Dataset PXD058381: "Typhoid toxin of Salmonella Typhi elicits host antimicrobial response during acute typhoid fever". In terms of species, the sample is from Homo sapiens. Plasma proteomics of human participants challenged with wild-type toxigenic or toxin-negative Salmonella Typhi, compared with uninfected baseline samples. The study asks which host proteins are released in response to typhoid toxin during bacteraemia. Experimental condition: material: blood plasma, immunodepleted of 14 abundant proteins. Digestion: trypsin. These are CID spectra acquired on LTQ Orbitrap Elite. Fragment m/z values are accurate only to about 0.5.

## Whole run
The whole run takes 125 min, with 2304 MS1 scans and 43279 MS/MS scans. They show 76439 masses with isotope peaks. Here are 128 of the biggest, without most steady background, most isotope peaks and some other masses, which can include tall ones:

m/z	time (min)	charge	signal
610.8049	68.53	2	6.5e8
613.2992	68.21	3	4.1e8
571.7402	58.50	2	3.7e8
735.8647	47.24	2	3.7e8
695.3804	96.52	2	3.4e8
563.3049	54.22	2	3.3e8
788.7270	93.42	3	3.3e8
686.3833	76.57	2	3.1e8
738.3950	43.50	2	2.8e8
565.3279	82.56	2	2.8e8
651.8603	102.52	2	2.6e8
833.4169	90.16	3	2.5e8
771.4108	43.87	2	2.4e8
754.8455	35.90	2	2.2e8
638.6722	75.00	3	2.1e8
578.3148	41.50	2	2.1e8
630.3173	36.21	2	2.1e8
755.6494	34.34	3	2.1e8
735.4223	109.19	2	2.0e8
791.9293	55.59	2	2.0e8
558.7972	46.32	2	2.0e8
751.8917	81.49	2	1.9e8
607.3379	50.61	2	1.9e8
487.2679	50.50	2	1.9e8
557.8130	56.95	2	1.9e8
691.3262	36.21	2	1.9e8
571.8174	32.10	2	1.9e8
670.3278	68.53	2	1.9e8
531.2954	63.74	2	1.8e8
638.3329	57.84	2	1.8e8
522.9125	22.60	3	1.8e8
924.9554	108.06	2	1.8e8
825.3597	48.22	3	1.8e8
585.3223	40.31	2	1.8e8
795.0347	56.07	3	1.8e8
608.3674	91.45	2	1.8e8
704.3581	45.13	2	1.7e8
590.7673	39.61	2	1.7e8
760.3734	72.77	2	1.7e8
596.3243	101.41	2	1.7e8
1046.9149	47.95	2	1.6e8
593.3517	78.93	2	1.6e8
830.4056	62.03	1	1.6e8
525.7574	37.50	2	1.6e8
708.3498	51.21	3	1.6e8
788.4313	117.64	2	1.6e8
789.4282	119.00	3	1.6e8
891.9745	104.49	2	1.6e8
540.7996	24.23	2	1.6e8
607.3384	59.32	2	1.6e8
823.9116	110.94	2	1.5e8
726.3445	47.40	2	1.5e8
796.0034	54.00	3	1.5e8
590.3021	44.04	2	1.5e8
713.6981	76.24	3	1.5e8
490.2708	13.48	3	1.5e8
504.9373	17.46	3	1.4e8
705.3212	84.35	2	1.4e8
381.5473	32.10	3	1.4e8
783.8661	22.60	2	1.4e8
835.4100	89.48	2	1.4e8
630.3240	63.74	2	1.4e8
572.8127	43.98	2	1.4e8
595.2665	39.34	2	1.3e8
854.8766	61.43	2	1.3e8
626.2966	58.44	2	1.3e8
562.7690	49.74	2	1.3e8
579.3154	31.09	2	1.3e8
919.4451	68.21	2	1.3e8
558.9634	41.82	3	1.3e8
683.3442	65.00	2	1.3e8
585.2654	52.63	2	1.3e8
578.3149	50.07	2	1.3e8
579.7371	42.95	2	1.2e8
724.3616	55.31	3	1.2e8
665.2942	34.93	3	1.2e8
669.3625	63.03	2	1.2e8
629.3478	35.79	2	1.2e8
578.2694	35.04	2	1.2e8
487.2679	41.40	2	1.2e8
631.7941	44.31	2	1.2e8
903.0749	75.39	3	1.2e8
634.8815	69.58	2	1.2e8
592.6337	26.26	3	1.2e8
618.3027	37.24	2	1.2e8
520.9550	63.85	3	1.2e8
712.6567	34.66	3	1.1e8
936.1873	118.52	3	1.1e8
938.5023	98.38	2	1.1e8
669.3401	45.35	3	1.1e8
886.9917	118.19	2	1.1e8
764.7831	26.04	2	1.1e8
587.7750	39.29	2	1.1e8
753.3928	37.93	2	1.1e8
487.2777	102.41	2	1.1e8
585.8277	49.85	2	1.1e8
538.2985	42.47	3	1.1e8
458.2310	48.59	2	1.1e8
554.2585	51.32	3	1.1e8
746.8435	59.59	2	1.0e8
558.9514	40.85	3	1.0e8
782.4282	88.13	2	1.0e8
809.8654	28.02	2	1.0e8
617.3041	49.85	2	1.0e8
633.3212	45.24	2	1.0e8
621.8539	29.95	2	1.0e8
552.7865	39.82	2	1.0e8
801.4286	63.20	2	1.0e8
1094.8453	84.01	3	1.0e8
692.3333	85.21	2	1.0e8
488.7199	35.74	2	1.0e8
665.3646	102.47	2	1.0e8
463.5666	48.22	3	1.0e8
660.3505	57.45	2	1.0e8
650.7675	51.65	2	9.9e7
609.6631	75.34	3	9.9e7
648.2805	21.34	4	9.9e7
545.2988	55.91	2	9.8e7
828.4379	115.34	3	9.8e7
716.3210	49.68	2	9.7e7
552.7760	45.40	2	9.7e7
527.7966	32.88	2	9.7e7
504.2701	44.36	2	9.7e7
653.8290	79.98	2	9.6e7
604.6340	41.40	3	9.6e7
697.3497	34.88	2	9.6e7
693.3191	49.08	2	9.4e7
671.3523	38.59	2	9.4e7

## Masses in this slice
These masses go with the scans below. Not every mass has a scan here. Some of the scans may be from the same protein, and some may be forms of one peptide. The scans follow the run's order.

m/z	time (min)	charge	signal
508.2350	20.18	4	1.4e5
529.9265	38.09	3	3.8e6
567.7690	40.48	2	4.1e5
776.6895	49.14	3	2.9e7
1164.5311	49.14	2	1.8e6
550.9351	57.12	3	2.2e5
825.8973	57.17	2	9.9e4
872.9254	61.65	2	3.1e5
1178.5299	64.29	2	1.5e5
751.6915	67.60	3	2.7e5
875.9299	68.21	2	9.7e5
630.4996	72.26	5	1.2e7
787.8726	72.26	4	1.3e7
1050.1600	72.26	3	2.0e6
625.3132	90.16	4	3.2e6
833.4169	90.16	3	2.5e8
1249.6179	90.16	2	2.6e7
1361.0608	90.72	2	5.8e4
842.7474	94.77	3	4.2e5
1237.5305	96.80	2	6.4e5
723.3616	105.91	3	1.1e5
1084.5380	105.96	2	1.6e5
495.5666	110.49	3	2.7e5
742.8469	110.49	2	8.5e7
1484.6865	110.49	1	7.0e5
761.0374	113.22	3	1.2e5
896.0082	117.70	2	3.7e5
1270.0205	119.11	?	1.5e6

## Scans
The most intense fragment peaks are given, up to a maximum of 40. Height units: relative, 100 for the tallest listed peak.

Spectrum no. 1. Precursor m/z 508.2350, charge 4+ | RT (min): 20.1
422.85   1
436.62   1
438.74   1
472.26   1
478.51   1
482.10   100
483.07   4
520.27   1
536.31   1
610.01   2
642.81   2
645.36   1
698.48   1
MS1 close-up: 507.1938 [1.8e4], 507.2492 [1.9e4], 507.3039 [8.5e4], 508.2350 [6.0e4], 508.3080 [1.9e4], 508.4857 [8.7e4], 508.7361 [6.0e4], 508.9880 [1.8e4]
Annotated peaks: none
Leading candidate: unidentified

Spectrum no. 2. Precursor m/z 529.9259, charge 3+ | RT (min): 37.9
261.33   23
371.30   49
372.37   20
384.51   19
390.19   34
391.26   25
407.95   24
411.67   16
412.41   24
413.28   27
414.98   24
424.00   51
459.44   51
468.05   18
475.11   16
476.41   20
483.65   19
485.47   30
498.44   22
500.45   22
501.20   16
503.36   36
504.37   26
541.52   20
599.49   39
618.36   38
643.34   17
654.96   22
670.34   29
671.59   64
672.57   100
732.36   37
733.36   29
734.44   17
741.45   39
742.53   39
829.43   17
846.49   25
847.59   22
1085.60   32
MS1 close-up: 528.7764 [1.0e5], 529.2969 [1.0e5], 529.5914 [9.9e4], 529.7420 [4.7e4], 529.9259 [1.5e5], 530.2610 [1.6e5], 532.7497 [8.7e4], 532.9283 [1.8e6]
Annotated peaks: 261.33 y2; 371.30 b7++; 390.19 y3; 412.41 b4; 414.98 y7-H2O++; 424.00 y7++; 459.44 y8++; 476.41 b9-H2O++; 485.47 b9++; 503.36 y4; 541.52 b5; 599.49 b11++; 618.36 y5; 654.96 b12-H2O++; 670.34 b6; 732.36 y6; 741.45 b7; 829.43 y7-NH3; 846.49 y7
Leading candidate: VQALEEANNDLENK as its M+1 isotope (confidence 90%)

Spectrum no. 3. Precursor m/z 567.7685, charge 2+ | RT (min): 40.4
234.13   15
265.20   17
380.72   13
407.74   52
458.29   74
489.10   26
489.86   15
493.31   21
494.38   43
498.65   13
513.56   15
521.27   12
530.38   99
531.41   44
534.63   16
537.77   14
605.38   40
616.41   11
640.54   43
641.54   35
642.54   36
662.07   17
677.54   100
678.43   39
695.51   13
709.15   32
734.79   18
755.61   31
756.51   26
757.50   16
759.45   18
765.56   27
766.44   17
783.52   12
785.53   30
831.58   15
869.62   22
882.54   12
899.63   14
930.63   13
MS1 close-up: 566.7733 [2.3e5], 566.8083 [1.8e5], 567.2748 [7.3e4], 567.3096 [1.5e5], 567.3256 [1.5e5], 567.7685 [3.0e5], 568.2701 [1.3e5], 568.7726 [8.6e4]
Annotated peaks: 407.74 y7++; 458.29 b3; 530.38 y5; 531.41 y5 13C; 605.38 b4; 677.54 y6; 678.43 y6 13C
Leading candidate: (fo)-EYHFGQAVR (confidence 85%)

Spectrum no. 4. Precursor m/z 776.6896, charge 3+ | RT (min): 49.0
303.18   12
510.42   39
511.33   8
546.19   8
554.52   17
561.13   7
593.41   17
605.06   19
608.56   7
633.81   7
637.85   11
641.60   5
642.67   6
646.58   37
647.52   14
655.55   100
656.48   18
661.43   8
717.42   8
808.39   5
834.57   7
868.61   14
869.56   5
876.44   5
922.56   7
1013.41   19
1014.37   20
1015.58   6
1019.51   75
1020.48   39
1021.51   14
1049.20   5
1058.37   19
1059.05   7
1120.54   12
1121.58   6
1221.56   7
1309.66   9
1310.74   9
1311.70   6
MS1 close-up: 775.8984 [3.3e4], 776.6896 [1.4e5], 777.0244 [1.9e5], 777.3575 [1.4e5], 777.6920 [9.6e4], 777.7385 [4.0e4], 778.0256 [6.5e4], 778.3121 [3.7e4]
Annotated peaks: 303.18 y2; 510.42 y8++; 546.19 y4; 554.52 b10++; 593.41 b6; 605.06 b11++; 637.85 y11-H2O++; 646.58 b12-H2O++ or y11++; 655.55 b12++; 661.43 y5; 808.39 y6; 834.57 b15++; 868.61 y14++; 876.44 b8; 922.56 y7; 1013.41 b18++; 1019.51 y8; 1020.48 y8 13C; 1049.20 y18-H2O++; 1058.37 y18++; 1120.54 y9; 1121.58 y9 13C; 1221.56 y10; 1309.66 b12
Leading candidate: GRPGPQPWC(cam)ATTPNFDQDQR (confidence 99%)

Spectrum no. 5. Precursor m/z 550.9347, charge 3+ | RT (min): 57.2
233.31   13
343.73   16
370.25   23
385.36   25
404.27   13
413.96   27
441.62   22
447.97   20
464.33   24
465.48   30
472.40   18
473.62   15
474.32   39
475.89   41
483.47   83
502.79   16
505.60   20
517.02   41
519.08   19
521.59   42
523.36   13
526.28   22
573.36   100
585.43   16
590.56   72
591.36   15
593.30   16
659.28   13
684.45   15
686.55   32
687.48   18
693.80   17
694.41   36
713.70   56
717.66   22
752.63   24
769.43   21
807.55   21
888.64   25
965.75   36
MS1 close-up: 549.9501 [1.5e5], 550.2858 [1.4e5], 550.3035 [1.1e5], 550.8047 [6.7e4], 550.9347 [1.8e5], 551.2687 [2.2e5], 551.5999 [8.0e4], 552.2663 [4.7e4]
Annotated peaks: 385.36 y3; 404.27 b7++; 413.96 y8-H2O++; 447.97 b8++; 464.33 b4-H2O; 472.40 y4; 483.47 b9++; 573.36 y5; 585.43 y11++; 590.56 b11++; 686.55 y6; 687.48 y6 13C; 694.41 b6; 807.55 b7; 965.75 b9
Leading candidate: C(cam)SPHLVLSALTSDNH (confidence 99%)

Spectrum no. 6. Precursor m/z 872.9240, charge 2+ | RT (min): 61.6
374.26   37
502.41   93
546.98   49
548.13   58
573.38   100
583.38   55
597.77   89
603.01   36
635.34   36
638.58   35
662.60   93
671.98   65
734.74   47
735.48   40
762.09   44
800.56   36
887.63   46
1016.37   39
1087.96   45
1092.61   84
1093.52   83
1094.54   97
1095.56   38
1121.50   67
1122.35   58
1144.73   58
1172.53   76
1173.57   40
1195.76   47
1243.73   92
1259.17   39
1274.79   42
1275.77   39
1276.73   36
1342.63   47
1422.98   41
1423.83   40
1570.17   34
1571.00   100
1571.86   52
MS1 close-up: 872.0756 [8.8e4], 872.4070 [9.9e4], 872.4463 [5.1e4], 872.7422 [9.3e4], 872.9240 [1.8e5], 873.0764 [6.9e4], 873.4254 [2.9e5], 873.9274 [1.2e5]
Annotated peaks: 374.26 y3; 502.41 y4; 573.38 y5; 583.38 b6-H2O; 800.56 y7; 887.63 y8; 1144.73 y10; 1172.53 b11; 1173.57 b11 13C; 1243.73 y11; 1571.00 b15; 1571.86 b15 13C
Leading candidate: (fo)-DALSSVQESQVAQQAR (confidence 60%) or DALS(fo)SVQESQVAQQAR (confidence 5%) or DALSS(fo)VQESQVAQQAR (confidence 5%)
The doubt is over which residue is modified.

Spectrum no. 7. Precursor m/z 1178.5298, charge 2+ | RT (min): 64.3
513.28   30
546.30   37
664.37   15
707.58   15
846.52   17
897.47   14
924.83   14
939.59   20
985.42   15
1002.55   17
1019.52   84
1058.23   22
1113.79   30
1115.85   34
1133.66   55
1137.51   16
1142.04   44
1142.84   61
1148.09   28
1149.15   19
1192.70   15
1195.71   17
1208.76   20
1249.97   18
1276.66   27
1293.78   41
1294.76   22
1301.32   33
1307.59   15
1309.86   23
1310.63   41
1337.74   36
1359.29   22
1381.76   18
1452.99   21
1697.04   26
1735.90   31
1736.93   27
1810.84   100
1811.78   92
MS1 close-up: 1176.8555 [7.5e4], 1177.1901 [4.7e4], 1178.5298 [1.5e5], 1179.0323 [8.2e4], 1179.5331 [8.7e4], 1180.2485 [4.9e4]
Annotated peaks: none
Leading candidate: no confident match

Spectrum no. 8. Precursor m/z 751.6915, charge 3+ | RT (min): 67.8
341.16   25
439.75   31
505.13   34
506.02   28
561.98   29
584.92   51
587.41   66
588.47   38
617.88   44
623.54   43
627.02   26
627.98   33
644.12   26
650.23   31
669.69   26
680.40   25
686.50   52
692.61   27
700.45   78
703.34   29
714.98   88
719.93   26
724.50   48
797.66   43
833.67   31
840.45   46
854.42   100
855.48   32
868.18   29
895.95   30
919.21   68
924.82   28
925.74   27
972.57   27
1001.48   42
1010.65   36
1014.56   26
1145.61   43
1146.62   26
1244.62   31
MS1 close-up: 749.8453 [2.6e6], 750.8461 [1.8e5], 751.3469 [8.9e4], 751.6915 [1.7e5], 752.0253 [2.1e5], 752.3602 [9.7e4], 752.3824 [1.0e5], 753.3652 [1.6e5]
Annotated peaks: 341.16 a3; 439.75 b8++; 587.41 y4; 627.02 b12++; 692.61 b6; 700.45 y5; 703.34 b19+++; 719.93 b14-H2O++; 797.66 y6; 854.42 y7; 855.48 y7 13C; 972.57 b18++; 1001.48 y8; 1145.61 y10; 1146.62 y10 13C; 1244.62 y11
Leading candidate: (fo)-KPDVSHGEMVSGFGPIYNYK (confidence 75%) or KPDVS(fo)HGEMVSGFGPIYNYK (confidence 10%)
The doubt is over which residue is modified.

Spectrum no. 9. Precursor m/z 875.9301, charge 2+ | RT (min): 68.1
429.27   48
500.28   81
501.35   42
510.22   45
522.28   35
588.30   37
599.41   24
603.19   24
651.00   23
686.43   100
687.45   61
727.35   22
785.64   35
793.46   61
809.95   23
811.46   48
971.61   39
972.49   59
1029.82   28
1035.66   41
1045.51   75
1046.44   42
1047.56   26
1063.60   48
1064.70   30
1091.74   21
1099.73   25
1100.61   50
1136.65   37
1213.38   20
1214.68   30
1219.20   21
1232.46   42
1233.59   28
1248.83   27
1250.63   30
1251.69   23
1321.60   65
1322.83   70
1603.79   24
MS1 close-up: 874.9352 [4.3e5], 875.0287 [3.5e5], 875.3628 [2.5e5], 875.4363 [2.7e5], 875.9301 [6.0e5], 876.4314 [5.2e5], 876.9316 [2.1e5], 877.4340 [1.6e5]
Annotated peaks: 429.27 b5; 510.22 y4; 793.46 y6; 1035.66 y8; 1136.65 y9; 1322.83 y10
Leading candidate: GAQATWTELPWPHEK (confidence 80%)

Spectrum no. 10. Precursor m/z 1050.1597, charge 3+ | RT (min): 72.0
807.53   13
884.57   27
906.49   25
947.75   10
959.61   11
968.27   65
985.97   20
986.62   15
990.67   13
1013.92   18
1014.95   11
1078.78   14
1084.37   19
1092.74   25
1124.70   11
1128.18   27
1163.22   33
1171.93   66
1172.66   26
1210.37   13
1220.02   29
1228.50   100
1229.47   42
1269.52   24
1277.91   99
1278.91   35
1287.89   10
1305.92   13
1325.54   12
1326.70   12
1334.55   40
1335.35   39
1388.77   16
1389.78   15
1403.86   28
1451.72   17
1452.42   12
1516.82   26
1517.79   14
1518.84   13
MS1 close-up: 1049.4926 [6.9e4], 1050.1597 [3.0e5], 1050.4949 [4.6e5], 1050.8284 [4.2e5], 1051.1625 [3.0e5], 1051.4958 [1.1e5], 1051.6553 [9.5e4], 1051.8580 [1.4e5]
Annotated peaks: 807.53 b7; 884.57 y15++; 906.49 y7; 968.27 y26+++; 1078.78 b10; 1092.74 y19++; 1124.70 y9; 1128.18 y20++; 1171.93 y21++; 1228.50 y22++; 1277.91 y23++; 1287.89 y10; 1334.55 y24++; 1388.77 y11; 1389.78 y11 13C; 1516.82 y13; 1517.79 y13 13C
Leading candidate: C(cam)SPHLVLSALTSDNHGATYAFSGTHYWR (confidence 90%)

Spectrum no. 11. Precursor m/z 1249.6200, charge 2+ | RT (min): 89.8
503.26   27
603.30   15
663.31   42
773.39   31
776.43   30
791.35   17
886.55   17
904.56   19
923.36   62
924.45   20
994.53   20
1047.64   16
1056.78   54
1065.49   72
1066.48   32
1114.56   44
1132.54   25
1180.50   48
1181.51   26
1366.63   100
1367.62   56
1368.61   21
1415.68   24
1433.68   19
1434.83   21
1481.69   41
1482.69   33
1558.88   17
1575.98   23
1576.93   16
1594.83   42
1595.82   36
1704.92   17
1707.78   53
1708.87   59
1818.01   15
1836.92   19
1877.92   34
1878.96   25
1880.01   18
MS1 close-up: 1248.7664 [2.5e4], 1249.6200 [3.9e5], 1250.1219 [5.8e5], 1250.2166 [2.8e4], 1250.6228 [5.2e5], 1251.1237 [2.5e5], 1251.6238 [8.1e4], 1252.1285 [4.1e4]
Annotated peaks: 503.26 y5; 603.30 b6-H2O; 663.31 y6; 773.39 b8-H2O; 776.43 y7; 791.35 b8; 886.55 b9-H2O; 904.56 b9; 923.36 y8; 924.45 y8 13C; 994.53 y9; 1056.78 y20++; 1065.49 y10; 1066.48 y10 13C; 1114.56 b11-H2O; 1132.54 b11; 1180.50 y11; 1181.51 y11 13C; 1366.63 y13; 1367.62 y13 13C; 1415.68 b14-H2O; 1433.68 b14; 1434.83 b14 13C; 1481.69 y14; 1482.69 y14 13C; 1575.98 b16; 1576.93 b16 13C; 1594.83 y15; 1595.82 y15 13C; 1704.92 b17-H2O; 1707.78 y16; 1708.87 y16 13C; 1818.01 b18-H2O; 1877.92 y18; 1878.96 y18 13C
Leading candidate: EVGTPHGIILDSVDAAFIC(cam)PGSSR (confidence 99%)

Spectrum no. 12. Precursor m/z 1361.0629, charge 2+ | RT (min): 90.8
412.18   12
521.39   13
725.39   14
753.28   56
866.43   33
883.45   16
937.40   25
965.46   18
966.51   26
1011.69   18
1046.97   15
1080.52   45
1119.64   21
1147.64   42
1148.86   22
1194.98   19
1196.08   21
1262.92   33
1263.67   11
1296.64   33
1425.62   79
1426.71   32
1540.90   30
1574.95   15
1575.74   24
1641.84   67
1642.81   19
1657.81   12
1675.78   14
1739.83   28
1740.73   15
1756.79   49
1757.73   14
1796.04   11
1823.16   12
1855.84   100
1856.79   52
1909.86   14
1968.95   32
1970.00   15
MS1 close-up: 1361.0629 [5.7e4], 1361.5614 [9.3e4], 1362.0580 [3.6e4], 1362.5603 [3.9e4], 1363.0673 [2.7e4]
Annotated peaks: 412.18 b4-H2O; 725.39 a6; 753.28 b6; 866.43 b7; 883.45 y7; 937.40 a8; 965.46 b8; 1080.52 b9; 1147.64 y9; 1296.64 b11; 1425.62 y11; 1426.71 y11 13C; 1540.90 y12; 1641.84 y13; 1642.81 y13 13C; 1657.81 b14-H2O; 1675.78 b14; 1739.83 y14-NH3; 1740.73 y14-NH3 13C; 1756.79 y14; 1757.73 y14 13C; 1855.84 y15; 1856.79 y15 13C; 1909.86 b16; 1968.95 y16; 1970.00 y16 13C
Leading candidate: (fo)-GNDDHWIVDTDYDTYAVQYSC(cam)R (confidence 65%)

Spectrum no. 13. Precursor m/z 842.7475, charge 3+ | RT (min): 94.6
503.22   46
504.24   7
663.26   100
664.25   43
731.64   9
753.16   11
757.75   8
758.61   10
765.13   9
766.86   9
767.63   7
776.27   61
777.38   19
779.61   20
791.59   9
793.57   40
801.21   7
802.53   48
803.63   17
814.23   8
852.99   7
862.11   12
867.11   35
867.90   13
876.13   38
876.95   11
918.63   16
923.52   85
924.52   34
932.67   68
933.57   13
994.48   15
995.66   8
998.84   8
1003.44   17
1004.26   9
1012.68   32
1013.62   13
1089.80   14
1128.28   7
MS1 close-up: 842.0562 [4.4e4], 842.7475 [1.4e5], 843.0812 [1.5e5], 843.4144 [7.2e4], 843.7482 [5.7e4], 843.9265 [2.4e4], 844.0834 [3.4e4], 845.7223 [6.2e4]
Annotated peaks: 503.22 y5; 504.24 y5 13C; 663.26 y6; 664.25 y6 13C; 731.64 b14++; 757.75 y22+++ or b15-H2O++; 766.86 b15++; 776.27 y7; 777.38 y7 13C; 793.57 b16-H2O++; 801.21 b8-H2O; 802.53 b16++; 867.11 b17-H2O++; 876.13 b17++; 923.52 y8; 924.52 y8 13C; 932.67 b18++ or b9; 994.48 y9; 995.66 y9 13C; 998.84 y19-H2O++; 1003.44 b19-H2O++; 1012.68 b19++; 1089.80 b21++
Leading candidate: (fo)-EVGTPHGIILDSVDAAFIC(cam)PGSSR (confidence 35%)

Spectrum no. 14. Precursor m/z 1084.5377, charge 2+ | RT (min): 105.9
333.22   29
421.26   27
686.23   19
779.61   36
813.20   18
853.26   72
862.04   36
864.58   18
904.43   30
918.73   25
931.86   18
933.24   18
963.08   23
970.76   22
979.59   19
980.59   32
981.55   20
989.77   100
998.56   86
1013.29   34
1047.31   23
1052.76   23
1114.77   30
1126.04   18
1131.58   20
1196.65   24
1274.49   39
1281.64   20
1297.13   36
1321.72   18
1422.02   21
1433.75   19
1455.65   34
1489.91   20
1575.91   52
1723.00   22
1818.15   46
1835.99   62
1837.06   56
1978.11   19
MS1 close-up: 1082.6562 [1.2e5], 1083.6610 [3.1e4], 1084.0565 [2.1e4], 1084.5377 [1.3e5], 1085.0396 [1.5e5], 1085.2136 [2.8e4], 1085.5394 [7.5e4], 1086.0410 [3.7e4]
Against scan 11, the neutral mass is about 330.16 Da lighter. Shared peaks include that scan's b9, b14 and b16. Moved by the same mass: scan 11's y6 to 333.22 (y3 here).
Annotated peaks: 333.22 y3; 862.04 b17++; 904.43 b9; 918.73 b18++; 933.24 y18-H2O++; 970.76 y19++; 998.56 b19++; 1047.31 b20++; 1433.75 b14; 1575.91 b16; 1723.00 b17; 1835.99 b18; 1837.06 b18 13C; 1978.11 b19-H2O
Leading candidate: EVGTPHGIILDSVDAAFIC(cam)PG (confidence 90%)

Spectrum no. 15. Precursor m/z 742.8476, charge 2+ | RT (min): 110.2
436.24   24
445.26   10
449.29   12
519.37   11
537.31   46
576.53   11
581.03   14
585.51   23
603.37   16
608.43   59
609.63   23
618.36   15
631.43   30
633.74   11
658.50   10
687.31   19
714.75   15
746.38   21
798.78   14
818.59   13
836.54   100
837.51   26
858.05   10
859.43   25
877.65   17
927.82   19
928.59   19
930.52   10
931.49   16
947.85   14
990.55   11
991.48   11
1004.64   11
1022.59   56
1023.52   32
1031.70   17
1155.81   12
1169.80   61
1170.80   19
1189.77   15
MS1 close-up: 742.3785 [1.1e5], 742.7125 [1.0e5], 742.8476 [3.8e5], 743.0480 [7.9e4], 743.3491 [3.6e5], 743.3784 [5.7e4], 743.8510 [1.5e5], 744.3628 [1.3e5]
Annotated peaks: 436.24 y4; 445.26 b3-H2O; 519.37 y5-H2O; 537.31 y5; 585.51 y10++; 608.43 y6; 609.63 y6 13C; 631.43 b4-H2O; 746.38 b5-H2O; 818.59 y8-H2O; 836.54 y8; 837.51 y8 13C; 859.43 b6-H2O; 877.65 b6; 930.52 b7-H2O; 1004.64 y9-H2O; 1022.59 y9; 1023.52 y9 13C; 1031.70 b8-H2O; 1169.80 y10; 1170.80 y10 13C; 1189.77 b10-H2O
Leading candidate: EWFWDLATGTMK (confidence 99%)

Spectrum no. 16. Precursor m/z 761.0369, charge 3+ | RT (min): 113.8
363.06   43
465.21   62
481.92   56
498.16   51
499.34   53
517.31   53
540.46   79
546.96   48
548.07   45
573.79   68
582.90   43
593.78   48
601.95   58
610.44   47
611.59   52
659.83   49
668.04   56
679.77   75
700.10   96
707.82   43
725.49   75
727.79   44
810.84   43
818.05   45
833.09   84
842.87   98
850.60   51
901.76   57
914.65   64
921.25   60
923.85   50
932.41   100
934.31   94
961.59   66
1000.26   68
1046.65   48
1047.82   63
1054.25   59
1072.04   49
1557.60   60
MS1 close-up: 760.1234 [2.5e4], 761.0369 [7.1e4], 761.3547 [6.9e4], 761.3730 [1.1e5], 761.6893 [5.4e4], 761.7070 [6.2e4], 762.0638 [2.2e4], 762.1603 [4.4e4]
Annotated peaks: none
Leading candidate: unknown

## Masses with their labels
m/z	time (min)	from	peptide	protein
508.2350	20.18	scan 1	unknown	-
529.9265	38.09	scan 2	VQALEEANNDLENK as its M+1 isotope	KRT9 (or a close relative), a contaminant
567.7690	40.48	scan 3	(fo)-EYHFGQAVR	CFH
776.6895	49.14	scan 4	GRPGPQPWC(cam)ATTPNFDQDQR	F12
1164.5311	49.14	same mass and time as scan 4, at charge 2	GRPGPQPWC(cam)ATTPNFDQDQR	F12
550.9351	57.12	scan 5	C(cam)SPHLVLSALTSDNH	HPX
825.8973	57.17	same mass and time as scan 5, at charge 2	C(cam)SPHLVLSALTSDNH	HPX
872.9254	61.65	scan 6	(fo)-DALSSVQESQVAQQAR (uncertain)	APOC3, if the peptide is right
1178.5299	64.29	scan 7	unknown	-
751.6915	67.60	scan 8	(fo)-KPDVSHGEMVSGFGPIYNYK (site uncertain)	C4BPA
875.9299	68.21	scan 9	GAQATWTELPWPHEK (uncertain)	HPX, if the peptide is right
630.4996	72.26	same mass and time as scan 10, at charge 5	C(cam)SPHLVLSALTSDNHGATYAFSGTHYWR	HPX
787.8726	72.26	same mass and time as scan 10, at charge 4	C(cam)SPHLVLSALTSDNHGATYAFSGTHYWR	HPX
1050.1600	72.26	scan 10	C(cam)SPHLVLSALTSDNHGATYAFSGTHYWR	HPX
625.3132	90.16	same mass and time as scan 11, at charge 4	EVGTPHGIILDSVDAAFIC(cam)PGSSR	HPX
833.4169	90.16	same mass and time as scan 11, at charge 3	EVGTPHGIILDSVDAAFIC(cam)PGSSR	HPX
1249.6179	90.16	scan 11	EVGTPHGIILDSVDAAFIC(cam)PGSSR	HPX
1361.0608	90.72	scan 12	(fo)-GNDDHWIVDTDYDTYAVQYSC(cam)R (uncertain)	RBP4, if the peptide is right
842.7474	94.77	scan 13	(fo)-EVGTPHGIILDSVDAAFIC(cam)PGSSR (only a guess)	HPX, if the peptide is right
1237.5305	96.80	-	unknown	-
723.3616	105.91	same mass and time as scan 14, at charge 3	EVGTPHGIILDSVDAAFIC(cam)PG	HPX
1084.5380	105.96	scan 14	EVGTPHGIILDSVDAAFIC(cam)PG	HPX
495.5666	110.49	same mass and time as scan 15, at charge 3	EWFWDLATGTMK	HPX
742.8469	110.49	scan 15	EWFWDLATGTMK	HPX
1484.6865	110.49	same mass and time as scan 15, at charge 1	EWFWDLATGTMK	HPX
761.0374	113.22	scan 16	unknown	-
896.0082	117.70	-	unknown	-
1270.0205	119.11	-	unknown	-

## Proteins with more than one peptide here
- Scans 5, 10, 11, 14 and 15: 5 peptides of Hemopexin (HPX, P02790). These scans cover residues 167-178, 257-284 and 348-371 of its 462 residues. Scans 9 and 13 may belong here too.